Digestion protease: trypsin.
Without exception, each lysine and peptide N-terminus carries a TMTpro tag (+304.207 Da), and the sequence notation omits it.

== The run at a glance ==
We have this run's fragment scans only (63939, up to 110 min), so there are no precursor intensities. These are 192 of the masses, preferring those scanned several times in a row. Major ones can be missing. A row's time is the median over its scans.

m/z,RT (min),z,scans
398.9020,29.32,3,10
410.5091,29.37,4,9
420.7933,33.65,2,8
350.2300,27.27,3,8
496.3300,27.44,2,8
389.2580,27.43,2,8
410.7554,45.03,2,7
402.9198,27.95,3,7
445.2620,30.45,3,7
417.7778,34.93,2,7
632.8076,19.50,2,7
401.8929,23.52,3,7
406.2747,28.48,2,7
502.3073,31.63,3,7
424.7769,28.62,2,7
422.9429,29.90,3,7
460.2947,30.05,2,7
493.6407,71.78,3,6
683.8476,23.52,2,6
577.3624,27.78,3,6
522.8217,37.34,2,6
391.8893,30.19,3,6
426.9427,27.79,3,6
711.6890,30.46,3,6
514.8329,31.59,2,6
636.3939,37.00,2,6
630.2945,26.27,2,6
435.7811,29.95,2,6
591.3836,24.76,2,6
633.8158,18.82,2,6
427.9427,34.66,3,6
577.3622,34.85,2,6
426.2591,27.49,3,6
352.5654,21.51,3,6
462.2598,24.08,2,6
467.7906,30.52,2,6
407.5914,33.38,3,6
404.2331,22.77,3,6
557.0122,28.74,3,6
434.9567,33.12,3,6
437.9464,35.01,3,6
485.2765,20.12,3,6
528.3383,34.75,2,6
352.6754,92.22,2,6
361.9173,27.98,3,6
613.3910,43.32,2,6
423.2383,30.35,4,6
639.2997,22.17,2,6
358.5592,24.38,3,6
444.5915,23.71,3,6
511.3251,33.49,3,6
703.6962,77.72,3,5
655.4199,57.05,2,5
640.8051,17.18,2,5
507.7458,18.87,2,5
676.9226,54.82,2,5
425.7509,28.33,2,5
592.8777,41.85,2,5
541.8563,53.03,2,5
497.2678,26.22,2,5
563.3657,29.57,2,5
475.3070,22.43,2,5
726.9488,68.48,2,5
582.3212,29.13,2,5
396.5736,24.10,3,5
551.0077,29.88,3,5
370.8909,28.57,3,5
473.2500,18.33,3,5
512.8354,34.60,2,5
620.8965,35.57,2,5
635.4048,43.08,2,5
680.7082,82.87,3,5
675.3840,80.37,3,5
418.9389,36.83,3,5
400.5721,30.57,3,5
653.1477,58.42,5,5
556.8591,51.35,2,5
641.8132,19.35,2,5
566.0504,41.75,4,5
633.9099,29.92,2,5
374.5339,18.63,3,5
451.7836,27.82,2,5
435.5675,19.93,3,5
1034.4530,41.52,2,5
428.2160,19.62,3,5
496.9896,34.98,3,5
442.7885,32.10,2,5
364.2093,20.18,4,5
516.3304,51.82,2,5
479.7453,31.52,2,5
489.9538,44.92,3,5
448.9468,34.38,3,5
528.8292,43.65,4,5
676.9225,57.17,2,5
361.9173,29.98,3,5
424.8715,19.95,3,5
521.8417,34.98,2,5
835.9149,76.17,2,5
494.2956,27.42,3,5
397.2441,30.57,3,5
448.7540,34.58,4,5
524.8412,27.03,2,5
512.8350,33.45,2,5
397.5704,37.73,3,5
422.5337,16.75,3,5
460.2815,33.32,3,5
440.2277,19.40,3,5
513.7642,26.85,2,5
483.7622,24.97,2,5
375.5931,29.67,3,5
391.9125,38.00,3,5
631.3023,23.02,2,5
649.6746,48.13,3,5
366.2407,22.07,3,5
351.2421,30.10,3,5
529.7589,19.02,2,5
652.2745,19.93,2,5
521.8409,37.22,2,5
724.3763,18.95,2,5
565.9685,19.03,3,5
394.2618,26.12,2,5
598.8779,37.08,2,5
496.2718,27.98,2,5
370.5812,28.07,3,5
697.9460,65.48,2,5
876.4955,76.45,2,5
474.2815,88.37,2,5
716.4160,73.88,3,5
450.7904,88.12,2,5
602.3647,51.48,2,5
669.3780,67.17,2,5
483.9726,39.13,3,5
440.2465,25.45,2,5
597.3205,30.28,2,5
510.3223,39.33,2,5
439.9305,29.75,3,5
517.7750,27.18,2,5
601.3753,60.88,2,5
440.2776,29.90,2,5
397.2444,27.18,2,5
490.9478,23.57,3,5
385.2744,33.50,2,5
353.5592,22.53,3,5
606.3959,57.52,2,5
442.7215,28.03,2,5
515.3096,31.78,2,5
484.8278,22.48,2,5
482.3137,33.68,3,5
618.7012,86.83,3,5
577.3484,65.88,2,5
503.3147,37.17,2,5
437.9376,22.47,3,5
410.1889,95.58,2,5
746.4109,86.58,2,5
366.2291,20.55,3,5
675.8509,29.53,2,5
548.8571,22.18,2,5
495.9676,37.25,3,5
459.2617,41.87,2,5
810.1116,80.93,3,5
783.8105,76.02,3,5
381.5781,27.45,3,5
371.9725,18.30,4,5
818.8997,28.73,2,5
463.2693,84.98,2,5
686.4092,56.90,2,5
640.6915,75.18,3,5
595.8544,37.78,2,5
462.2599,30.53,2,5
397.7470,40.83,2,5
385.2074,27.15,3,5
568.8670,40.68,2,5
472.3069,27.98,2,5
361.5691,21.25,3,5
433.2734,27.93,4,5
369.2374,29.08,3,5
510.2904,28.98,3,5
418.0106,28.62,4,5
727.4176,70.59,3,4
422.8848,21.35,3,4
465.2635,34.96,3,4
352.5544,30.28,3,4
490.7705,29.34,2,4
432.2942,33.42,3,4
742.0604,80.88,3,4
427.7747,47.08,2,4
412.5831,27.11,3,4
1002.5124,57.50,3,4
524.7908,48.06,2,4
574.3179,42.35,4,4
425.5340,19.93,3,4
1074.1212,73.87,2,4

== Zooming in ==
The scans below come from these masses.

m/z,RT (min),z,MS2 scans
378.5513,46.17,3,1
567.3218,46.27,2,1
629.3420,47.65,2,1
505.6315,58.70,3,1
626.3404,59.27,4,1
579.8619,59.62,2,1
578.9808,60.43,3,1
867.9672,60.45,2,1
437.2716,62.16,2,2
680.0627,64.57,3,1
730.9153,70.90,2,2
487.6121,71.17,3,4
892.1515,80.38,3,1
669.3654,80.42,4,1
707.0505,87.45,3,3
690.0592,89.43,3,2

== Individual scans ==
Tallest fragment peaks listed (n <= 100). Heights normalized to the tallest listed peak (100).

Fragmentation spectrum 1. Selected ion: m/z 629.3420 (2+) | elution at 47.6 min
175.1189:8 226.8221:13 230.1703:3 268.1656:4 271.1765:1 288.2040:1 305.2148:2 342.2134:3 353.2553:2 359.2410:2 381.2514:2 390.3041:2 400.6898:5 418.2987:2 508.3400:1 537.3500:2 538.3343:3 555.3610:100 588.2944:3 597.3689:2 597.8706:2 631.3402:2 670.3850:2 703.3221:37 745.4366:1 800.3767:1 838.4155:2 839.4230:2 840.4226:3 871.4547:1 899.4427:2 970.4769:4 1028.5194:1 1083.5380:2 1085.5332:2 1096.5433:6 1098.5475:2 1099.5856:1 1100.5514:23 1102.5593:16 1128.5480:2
Leading candidate: N(-17.03)GEDPVAIR
Assignment confidence: favoured
Peak identities: y1 = 175.1189 | internal-PVA = 268.1656 | y2-NH3 = 271.1765 | y2 = 288.2040 | tag ion = 305.2148 | y3-NH3 = 342.2134 | y3 = 359.2410 | internal-PVAI = 381.2514 | y5-NH3 = 538.3343 | y5 = 555.3610 | b3 = 588.2944 | y6 = 670.3850 | b4 = 703.3221 | b5 = 800.3767 | y8-NH3 = 839.4230 | b6 = 899.4427 | b7 = 970.4769

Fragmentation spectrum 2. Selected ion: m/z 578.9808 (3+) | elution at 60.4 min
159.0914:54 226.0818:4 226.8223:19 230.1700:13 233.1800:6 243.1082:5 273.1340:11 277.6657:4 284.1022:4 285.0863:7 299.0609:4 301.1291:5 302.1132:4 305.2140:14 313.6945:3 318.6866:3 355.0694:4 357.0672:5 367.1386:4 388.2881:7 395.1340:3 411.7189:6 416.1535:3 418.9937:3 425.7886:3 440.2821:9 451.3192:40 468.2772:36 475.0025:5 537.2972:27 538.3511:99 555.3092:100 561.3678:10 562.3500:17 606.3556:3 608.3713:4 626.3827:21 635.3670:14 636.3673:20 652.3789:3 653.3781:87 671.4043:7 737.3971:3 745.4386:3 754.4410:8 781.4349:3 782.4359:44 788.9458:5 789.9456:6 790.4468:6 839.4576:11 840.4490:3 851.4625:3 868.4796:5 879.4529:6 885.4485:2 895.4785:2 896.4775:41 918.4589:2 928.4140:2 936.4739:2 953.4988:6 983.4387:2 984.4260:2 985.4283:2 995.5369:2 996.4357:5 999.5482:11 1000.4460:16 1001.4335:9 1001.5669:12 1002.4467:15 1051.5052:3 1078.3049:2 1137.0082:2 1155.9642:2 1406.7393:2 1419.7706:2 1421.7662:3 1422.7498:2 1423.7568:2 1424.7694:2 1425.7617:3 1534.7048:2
Leading candidate: YSVQNWDSK
Assignment confidence: secure
Peak identities: W immonium = 159.0914 | internal-QN = 243.1082 | internal-NW-CO = 273.1340 | internal-NW = 301.1291 | internal-WD = 302.1132 | tag ion = 305.2140 | y4-NH3(2+) = 411.7189 | internal-NWD = 416.1535 | a1 = 440.2821 | y1 = 451.3192 | b1 = 468.2772 | b2-H2O = 537.2972 | y2 = 538.3511 | b2 = 555.3092 | a3 = 626.3827 | y3-H2O = 635.3670 | b3-H2O = 636.3673 | y3 = 653.3781 | a4 = 754.4410 | b4 = 782.4359 | y4 = 839.4576 | a5 = 868.4796 | b5-NH3 = 879.4529 | b5 = 896.4775 | y5-NH3 = 936.4739 | y5 = 953.4988

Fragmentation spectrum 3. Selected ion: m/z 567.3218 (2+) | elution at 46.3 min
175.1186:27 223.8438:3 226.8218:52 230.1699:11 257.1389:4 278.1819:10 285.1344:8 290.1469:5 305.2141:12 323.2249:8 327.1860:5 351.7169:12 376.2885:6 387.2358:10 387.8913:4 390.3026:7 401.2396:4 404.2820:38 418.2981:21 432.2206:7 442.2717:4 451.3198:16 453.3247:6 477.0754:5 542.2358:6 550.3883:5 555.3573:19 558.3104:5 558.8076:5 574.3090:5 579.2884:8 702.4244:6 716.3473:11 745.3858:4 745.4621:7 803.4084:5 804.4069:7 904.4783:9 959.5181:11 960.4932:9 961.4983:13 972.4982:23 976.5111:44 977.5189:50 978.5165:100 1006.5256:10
Leading candidate: LHFAADR
Assignment confidence: secure
Peak identities: y1 = 175.1186 | y2 = 290.1469 | tag ion = 305.2141 | b4(2+) = 387.2358 | a1 = 390.3026 | b1 = 418.2981 | y4 = 432.2206 | b2 = 555.3573 | precursor-NH3(2+) = 558.8076 | y5 = 579.2884 | b3 = 702.4244 | y6 = 716.3473 | b6 = 959.5181

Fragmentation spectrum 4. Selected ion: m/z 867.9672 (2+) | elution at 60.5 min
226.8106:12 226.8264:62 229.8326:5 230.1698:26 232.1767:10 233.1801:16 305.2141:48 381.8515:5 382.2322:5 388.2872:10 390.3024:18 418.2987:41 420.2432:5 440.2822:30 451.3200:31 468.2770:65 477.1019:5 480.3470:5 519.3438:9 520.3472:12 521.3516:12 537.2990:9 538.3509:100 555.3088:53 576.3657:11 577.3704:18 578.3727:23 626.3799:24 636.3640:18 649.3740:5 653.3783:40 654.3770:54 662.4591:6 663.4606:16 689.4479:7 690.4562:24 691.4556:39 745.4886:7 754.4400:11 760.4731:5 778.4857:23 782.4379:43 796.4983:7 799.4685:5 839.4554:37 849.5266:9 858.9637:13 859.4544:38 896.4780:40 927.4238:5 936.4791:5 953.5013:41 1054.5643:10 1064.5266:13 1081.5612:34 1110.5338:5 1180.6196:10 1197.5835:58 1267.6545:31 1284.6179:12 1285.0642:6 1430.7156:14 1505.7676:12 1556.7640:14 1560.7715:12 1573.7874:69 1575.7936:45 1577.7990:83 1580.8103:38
Same neutral mass as scan 2, in a different charge state and at about the same time. The peaks in common include scan 2's b2, b4, b5, y1, y2, y3, y4 and y5.
Leading candidate: YSVQNWDSK
Assignment confidence: secure
Peak identities: tag ion = 305.2141 | a1 = 440.2822 | y1 = 451.3200 | b1 = 468.2770 | b2-H2O = 537.2990 | y2 = 538.3509 | b2 = 555.3088 | a3 = 626.3799 | b3-H2O = 636.3640 | y3 = 653.3783 | b3 = 654.3770 | a4 = 754.4400 | b4 = 782.4379 | y4 = 839.4554 | precursor-H2O(2+) = 858.9637 | precursor-NH3(2+) = 859.4544 | b5 = 896.4780 | y5-NH3 = 936.4791 | y5 = 953.5013 | y6-NH3 = 1064.5266 | y6 = 1081.5612 | y7 = 1180.6196 | b7 = 1197.5835 | y8 = 1267.6545 | b8 = 1284.6179

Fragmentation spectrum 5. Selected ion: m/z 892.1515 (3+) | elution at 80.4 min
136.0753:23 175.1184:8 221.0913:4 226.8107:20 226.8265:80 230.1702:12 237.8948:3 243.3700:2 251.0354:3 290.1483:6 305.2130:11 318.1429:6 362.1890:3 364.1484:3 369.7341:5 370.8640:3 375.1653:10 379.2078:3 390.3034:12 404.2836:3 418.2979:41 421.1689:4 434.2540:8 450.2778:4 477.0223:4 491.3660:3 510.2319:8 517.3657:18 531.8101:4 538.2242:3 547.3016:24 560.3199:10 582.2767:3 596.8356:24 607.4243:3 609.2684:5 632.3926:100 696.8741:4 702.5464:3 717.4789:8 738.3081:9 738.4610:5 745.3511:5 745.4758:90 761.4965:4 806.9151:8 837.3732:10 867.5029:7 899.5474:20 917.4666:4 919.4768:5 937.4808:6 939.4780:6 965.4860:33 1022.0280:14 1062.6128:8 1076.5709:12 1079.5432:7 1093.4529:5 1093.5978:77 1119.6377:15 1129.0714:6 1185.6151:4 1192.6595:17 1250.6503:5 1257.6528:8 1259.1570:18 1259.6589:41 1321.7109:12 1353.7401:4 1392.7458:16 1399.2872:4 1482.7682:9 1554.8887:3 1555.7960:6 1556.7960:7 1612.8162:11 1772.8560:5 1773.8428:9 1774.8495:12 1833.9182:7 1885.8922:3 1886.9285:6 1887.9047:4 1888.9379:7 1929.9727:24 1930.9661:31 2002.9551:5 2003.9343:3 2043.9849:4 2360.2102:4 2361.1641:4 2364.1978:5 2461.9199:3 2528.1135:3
Leading candidate: LVDLPGYGYAEVPEEMKR
Assignment confidence: secure
Peak identities: Y immonium = 136.0753 | y1 = 175.1184 | internal-GY = 221.0913 | tag ion = 305.2130 | internal-PGY = 318.1429 | internal-YAE = 364.1484 | y3(2+) = 369.7341 | internal-PGYG = 375.1653 | a1 = 390.3034 | b1 = 418.2979 | internal-GYAE = 421.1689 | y4(2+) = 434.2540 | b2 = 517.3657 | internal-PGYGY = 538.2242 | y6(2+) = 547.3016 | y7(2+) = 596.8356 | y2 = 607.4243 | internal-PGYGYA = 609.2684 | b3 = 632.3926 | y9(2+) = 696.8741 | a4 = 717.4789 | y3 = 738.4610 | b4 = 745.4758 | y11(2+) = 806.9151 | y4 = 867.5029 | b6 = 899.5474 | y14(2+) = 965.4860 | y15(2+) = 1022.0280 | b7 = 1062.6128 | y6-NH3 = 1076.5709 | y16(2+) = 1079.5432 | y6 = 1093.5978 | b8 = 1119.6377 | y17(2+) = 1129.0714 | y7 = 1192.6595 | b17(2+) = 1250.6503 | y8 = 1321.7109 | b10 = 1353.7401 | y9 = 1392.7458 | b11 = 1482.7682 | y10 = 1555.7960 | y10 isotope = 1556.7960 | y11 = 1612.8162 | y14 = 1929.9727 | y14 isotope = 1930.9661

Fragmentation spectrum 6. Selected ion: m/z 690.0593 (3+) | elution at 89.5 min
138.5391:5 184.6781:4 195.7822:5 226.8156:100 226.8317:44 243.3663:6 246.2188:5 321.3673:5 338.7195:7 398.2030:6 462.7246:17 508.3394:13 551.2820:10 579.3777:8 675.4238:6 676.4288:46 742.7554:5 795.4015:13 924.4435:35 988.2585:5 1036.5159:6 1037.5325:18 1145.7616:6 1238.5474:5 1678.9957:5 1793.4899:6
Leading candidate: DMPFELIEIPAGK
Assignment confidence: secure
Peak identities: y4(2+) = 338.7195 | y2 = 508.3394 | b2 = 551.2820 | y3 = 579.3777 | y4 = 676.4288 | b4 = 795.4015 | b5 = 924.4435 | b6 = 1037.5325

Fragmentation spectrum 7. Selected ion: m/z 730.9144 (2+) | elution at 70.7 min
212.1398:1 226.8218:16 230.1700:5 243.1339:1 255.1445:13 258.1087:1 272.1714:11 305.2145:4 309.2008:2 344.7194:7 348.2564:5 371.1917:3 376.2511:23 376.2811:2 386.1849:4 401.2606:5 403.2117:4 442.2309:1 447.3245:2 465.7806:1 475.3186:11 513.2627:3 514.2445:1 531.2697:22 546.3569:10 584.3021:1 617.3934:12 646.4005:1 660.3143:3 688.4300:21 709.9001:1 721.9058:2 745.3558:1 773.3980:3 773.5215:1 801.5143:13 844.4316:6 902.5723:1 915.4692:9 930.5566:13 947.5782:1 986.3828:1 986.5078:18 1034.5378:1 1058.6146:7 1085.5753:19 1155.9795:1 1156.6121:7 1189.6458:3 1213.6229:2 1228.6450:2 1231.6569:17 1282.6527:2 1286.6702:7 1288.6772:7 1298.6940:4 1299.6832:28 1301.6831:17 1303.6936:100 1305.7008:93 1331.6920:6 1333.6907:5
Leading candidate: AVAAALEQMPR
Assignment confidence: secure
Peak identities: y2-NH3 = 255.1445 | y2 = 272.1714 | tag ion = 305.2145 | a1 = 348.2564 | internal-LEQ = 371.1917 | b1 = 376.2511 | y3-NH3 = 386.1849 | y3 = 403.2117 | internal-ALEQ = 442.2309 | a2 = 447.3245 | b2 = 475.3186 | y4-H2O = 513.2627 | y4-NH3 = 514.2445 | y4 = 531.2697 | b3 = 546.3569 | b4 = 617.3934 | y5 = 660.3143 | b5 = 688.4300 | precursor-H2O(2+) = 721.9058 | y6 = 773.3980 | a6 = 773.5215 | b6 = 801.5143 | y7 = 844.4316 | y8 = 915.4692 | b7 = 930.5566 | y9 = 986.5078 | b8 = 1058.6146 | y10 = 1085.5753 | b9 = 1189.6458

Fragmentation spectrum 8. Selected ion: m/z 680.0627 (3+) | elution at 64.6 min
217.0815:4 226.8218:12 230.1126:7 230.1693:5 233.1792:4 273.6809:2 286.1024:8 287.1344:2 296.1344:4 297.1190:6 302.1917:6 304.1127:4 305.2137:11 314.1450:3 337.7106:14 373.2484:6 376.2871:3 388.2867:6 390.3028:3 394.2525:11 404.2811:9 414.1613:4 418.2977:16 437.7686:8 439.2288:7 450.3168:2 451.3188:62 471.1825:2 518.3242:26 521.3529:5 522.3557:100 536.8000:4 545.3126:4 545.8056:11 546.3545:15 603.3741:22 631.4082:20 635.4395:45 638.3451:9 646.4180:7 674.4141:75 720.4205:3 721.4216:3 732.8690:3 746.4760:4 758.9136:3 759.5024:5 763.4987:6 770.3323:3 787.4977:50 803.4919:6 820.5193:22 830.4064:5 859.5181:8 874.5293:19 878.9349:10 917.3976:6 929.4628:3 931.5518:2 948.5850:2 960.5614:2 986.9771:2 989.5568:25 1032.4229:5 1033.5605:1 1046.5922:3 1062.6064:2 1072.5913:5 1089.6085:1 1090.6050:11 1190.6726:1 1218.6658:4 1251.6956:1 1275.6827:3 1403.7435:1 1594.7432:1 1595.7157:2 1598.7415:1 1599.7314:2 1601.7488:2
Leading candidate: LQGALSDTQGQLAK
Assignment confidence: secure
Peak identities: internal-DT = 217.0815 | internal-TQ = 230.1126 | internal-SDT-H2O = 286.1024 | internal-TQG = 287.1344 | internal-SDT = 304.1127 | tag ion = 305.2137 | internal-QGQ = 314.1450 | a1 = 390.3028 | b1 = 418.2977 | y1 = 451.3188 | y2 = 522.3557 | b2 = 546.3545 | b3 = 603.3741 | y3 = 635.4395 | a4 = 646.4180 | b4 = 674.4141 | y4-NH3 = 746.4760 | a5 = 759.5024 | y4 = 763.4987 | b5 = 787.4977 | y5-NH3 = 803.4919 | y5 = 820.5193 | b6 = 874.5293 | y6-NH3 = 931.5518 | y6 = 948.5850 | b7 = 989.5568 | a8 = 1062.6064 | b8-H2O = 1072.5913 | b8 = 1090.6050 | a9 = 1190.6726 | b9 = 1218.6658 | b10 = 1275.6827 | b11 = 1403.7435
Another precursor seems to contribute: VNLLDTPGHKDFSEDTYR, 4+, precursor 679.61. Ions: y3 = 439.2288 | b2 = 518.3242 | b3 = 631.4082 | y6 = 770.3323 | b5 = 859.5181 | y7 = 917.3976 | b6 = 960.5614 | y8 = 1032.4229 | b9 = 1251.6956

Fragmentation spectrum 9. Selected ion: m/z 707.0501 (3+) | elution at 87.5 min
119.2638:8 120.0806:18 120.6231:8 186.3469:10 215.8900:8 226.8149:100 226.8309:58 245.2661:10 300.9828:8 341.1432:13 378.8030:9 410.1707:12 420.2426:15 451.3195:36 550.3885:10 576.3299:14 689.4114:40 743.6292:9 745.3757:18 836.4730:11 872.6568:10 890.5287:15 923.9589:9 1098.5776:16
Leading candidate: N(+0.98)GVLFFDMPDQVK
Assignment confidence: secure
Peak identities: F immonium = 120.0806 | internal-PDQ = 341.1432 | internal-FFD = 410.1707 | b1 = 420.2426 | y1 = 451.3195 | y2 = 550.3885 | b3 = 576.3299 | b4 = 689.4114 | b5 = 836.4730 | y5 = 890.5287 | b7 = 1098.5776

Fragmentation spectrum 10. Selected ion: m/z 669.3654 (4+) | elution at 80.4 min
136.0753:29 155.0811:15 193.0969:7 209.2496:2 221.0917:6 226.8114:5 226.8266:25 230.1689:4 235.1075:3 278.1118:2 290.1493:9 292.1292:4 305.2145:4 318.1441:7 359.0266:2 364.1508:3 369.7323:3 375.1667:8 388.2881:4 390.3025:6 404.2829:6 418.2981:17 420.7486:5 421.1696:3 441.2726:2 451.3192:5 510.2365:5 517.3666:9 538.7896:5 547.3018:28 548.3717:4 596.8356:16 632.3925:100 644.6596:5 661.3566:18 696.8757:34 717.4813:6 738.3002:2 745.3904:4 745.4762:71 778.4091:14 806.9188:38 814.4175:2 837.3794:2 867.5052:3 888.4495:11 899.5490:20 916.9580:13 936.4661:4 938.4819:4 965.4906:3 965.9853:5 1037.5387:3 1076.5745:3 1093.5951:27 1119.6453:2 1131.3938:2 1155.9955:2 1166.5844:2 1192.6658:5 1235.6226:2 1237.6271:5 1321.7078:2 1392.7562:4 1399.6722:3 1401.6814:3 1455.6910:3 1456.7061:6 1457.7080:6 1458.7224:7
Same neutral mass as scan 5, at another charge and at about the same time. The peaks in common include that scan's y6(2+), y7, y7(2+), y8, y9, y9(2+), y11(2+) and y14(2+).
Leading candidate: LVDLPGYGYAEVPEEMKR
Assignment confidence: secure
Peak identities: Y immonium = 136.0753 | internal-PG = 155.0811 | internal-GY-CO = 193.0969 | internal-GY = 221.0917 | internal-YA = 235.1075 | internal-GYG = 278.1118 | internal-GYA = 292.1292 | tag ion = 305.2145 | internal-PGY = 318.1441 | internal-YAE = 364.1508 | y3(2+) = 369.7323 | internal-PGYG = 375.1667 | a1 = 390.3025 | b1 = 418.2981 | internal-GYAE = 421.1696 | b2 = 517.3666 | y6-NH3(2+) = 538.7896 | y6(2+) = 547.3018 | y7(2+) = 596.8356 | b3 = 632.3925 | y8(2+) = 661.3566 | y9(2+) = 696.8757 | a4 = 717.4813 | b4 = 745.4762 | y10(2+) = 778.4091 | y11(2+) = 806.9188 | y4 = 867.5052 | y12(2+) = 888.4495 | b6 = 899.5490 | y13(2+) = 916.9580 | y14(2+) = 965.4906 | y14(2+) isotope = 965.9853 | y6-NH3 = 1076.5745 | y6 = 1093.5951 | y7 = 1192.6658 | y8 = 1321.7078 | y9 = 1392.7562

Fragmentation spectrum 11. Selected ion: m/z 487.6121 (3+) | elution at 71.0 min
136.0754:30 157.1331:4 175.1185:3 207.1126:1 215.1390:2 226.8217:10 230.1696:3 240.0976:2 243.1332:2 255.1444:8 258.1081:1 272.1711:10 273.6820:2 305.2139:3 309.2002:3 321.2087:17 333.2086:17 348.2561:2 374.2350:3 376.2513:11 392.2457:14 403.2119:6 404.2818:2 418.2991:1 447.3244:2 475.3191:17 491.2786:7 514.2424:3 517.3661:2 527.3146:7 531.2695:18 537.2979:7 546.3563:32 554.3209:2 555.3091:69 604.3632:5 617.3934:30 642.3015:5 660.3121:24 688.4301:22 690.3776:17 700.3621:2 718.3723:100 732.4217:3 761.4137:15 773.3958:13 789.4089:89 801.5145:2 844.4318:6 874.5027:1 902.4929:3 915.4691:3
The same neutral mass as scan 7, at another charge and at about the same time. The peaks in common include that scan's b6, y2, y3, y4, y5, y6, y7 and y8.
Leading candidate: AVAAALEQMPR
Assignment confidence: secure
Peak identities: y1 = 175.1185 | y2-NH3 = 255.1444 | y2 = 272.1711 | tag ion = 305.2139 | a1 = 348.2561 | b1 = 376.2513 | y3 = 403.2119 | a2 = 447.3244 | b2 = 475.3191 | y4-NH3 = 514.2424 | y4 = 531.2695 | b3 = 546.3563 | b4 = 617.3934 | y5-H2O = 642.3015 | y5 = 660.3121 | b5 = 688.4301 | y6 = 773.3958 | b6 = 801.5145 | y7 = 844.4318 | y8 = 915.4691

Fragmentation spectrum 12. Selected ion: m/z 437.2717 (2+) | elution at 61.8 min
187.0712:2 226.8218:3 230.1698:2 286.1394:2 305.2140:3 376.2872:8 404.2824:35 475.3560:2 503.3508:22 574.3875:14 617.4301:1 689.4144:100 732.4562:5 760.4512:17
Leading candidate: no confident match

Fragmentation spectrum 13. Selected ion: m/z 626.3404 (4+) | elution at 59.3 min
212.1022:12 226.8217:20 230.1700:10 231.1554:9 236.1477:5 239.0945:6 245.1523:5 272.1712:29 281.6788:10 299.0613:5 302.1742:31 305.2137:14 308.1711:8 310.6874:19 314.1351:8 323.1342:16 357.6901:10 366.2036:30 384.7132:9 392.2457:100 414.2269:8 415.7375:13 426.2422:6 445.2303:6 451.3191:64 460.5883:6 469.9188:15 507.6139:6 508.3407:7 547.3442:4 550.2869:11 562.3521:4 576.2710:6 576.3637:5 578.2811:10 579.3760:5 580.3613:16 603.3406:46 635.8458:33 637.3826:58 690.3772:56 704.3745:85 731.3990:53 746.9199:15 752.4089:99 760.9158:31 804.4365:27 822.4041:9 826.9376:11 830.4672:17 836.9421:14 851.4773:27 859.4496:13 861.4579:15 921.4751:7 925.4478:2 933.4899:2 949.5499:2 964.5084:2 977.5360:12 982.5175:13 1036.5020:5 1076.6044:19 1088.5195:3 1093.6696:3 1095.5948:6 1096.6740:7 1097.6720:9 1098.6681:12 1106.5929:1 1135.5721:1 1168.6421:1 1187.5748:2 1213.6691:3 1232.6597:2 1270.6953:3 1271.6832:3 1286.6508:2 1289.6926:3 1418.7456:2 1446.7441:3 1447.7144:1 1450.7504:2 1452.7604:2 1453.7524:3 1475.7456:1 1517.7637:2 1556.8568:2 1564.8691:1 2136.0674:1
Leading candidate: SPNQVFVHGHLMVN(+0.98)GEK
Assignment confidence: secure
Peak identities: internal-PN = 212.1022 | y2-H2O(2+) = 281.6788 | tag ion = 305.2137 | internal-GHL = 308.1711 | b1 = 392.2457 | y5(2+) = 426.2422 | internal-HGHL = 445.2303 | y1 = 451.3191 | b10(3+) = 469.9188 | b11(3+) = 507.6139 | y2-H2O = 562.3521 | y2 = 580.3613 | b3 = 603.3406 | b9(2+) = 635.8458 | y3 = 637.3826 | b10(2+) = 704.3745 | b4 = 731.3990 | y4 = 752.4089 | b11(2+) = 760.9158 | b5 = 830.4672 | y12(2+) = 836.9421 | y5 = 851.4773 | b14(2+) = 933.4899 | y6-H2O = 964.5084 | b6 = 977.5360 | y6 = 982.5175 | b7 = 1076.6044 | y7 = 1095.5948 | b8 = 1213.6691 | y8 = 1232.6597 | y9 = 1289.6926

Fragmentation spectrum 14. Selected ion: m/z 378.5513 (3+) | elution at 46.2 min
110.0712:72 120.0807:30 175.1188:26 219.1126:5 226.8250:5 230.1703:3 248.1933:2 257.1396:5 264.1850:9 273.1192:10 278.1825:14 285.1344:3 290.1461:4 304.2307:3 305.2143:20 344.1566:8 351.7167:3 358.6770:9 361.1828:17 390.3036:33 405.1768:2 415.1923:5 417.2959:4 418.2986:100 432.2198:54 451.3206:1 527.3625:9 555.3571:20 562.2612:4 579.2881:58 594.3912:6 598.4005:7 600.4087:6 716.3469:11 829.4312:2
Same neutral mass as scan 3, at another charge and at about the same time. Recurring here: that scan's b1, b2, y1, y2, y4, y5 and y6.
Leading candidate: LHFAADR
Assignment confidence: secure
Peak identities: H immonium = 110.0712 | F immonium = 120.0807 | y1 = 175.1188 | internal-FA = 219.1126 | internal-HF-CO = 257.1396 | y2-NH3 = 273.1192 | b2(2+) = 278.1825 | internal-HF = 285.1344 | y2 = 290.1461 | tag ion = 305.2143 | y3-NH3 = 344.1566 | b3(2+) = 351.7167 | y6(2+) = 358.6770 | y3 = 361.1828 | a1 = 390.3036 | internal-FAAD = 405.1768 | y4-NH3 = 415.1923 | b1 = 418.2986 | y4 = 432.2198 | a2 = 527.3625 | b2 = 555.3571 | y5-NH3 = 562.2612 | y5 = 579.2881 | y6 = 716.3469

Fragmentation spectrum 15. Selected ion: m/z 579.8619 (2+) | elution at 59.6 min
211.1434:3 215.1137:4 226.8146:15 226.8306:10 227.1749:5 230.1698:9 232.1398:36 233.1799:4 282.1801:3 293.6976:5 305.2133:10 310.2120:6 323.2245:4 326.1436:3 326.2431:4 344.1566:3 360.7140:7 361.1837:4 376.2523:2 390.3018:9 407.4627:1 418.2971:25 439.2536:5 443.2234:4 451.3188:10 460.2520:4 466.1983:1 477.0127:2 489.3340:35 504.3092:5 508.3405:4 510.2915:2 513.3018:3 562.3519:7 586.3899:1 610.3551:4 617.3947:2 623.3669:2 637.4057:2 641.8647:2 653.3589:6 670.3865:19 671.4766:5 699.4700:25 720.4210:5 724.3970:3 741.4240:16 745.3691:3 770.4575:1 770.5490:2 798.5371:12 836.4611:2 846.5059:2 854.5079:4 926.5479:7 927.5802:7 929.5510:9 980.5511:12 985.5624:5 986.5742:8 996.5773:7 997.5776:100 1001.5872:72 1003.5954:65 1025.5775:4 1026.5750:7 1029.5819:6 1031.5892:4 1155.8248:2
Leading candidate: LAPIVEGR
Assignment confidence: secure
Peak identities: y2-NH3 = 215.1137 | y2 = 232.1398 | internal-API = 282.1801 | tag ion = 305.2133 | internal-PIV = 310.2120 | y3-NH3 = 344.1566 | y3 = 361.1837 | a1 = 390.3018 | b1 = 418.2971 | internal-PIVE = 439.2536 | y4-NH3 = 443.2234 | y4 = 460.2520 | b2 = 489.3340 | b3 = 586.3899 | y6-NH3 = 653.3589 | y6 = 670.3865 | a4 = 671.4766 | b4 = 699.4700 | y7-NH3 = 724.3970 | y7 = 741.4240 | a5 = 770.5490 | b5 = 798.5371 | b6 = 927.5802

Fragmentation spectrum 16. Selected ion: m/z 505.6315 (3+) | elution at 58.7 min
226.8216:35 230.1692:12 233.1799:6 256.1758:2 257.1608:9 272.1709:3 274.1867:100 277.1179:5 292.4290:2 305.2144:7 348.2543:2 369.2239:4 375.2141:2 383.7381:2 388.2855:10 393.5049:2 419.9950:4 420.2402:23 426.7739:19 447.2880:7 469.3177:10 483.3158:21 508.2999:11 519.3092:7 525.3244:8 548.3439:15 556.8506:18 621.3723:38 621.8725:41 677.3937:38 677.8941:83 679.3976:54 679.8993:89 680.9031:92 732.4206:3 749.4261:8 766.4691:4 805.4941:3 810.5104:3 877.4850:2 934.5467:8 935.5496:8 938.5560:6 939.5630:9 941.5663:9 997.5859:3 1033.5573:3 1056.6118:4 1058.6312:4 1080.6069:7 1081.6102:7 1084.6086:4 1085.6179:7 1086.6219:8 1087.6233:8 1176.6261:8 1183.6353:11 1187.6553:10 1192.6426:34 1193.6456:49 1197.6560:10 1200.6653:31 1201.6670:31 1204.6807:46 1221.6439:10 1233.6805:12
Leading candidate: DVMVQIPRPR
Assignment confidence: probable
Peak identities: y2 = 272.1709 | tag ion = 305.2144 | y6(2+) = 383.7381 | b1 = 420.2402 | y4-NH3 = 508.2999 | b2 = 519.3092 | y4 = 525.3244 | y5-NH3 = 621.3723 | b4 = 749.4261 | y6 = 766.4691 | b5 = 877.4850 | b7 = 1087.6233

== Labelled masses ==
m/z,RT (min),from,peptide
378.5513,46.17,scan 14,LHFAADR
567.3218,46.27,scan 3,LHFAADR
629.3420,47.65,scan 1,N(-17.03)GEDPVAIR (uncertain)
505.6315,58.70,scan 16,DVMVQIPRPR
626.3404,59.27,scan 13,SPNQVFVHGHLMVN(+0.98)GEK
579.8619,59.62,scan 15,LAPIVEGR
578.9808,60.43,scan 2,YSVQNWDSK
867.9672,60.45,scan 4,YSVQNWDSK
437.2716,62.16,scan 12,unlabelled
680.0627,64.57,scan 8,LQGALSDTQGQLAK
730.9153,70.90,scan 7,AVAAALEQMPR
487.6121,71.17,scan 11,AVAAALEQMPR
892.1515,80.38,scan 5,LVDLPGYGYAEVPEEMKR
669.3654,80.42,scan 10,LVDLPGYGYAEVPEEMKR
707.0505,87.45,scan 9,N(+0.98)GVLFFDMPDQVK
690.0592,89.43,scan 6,DMPFELIEIPAGK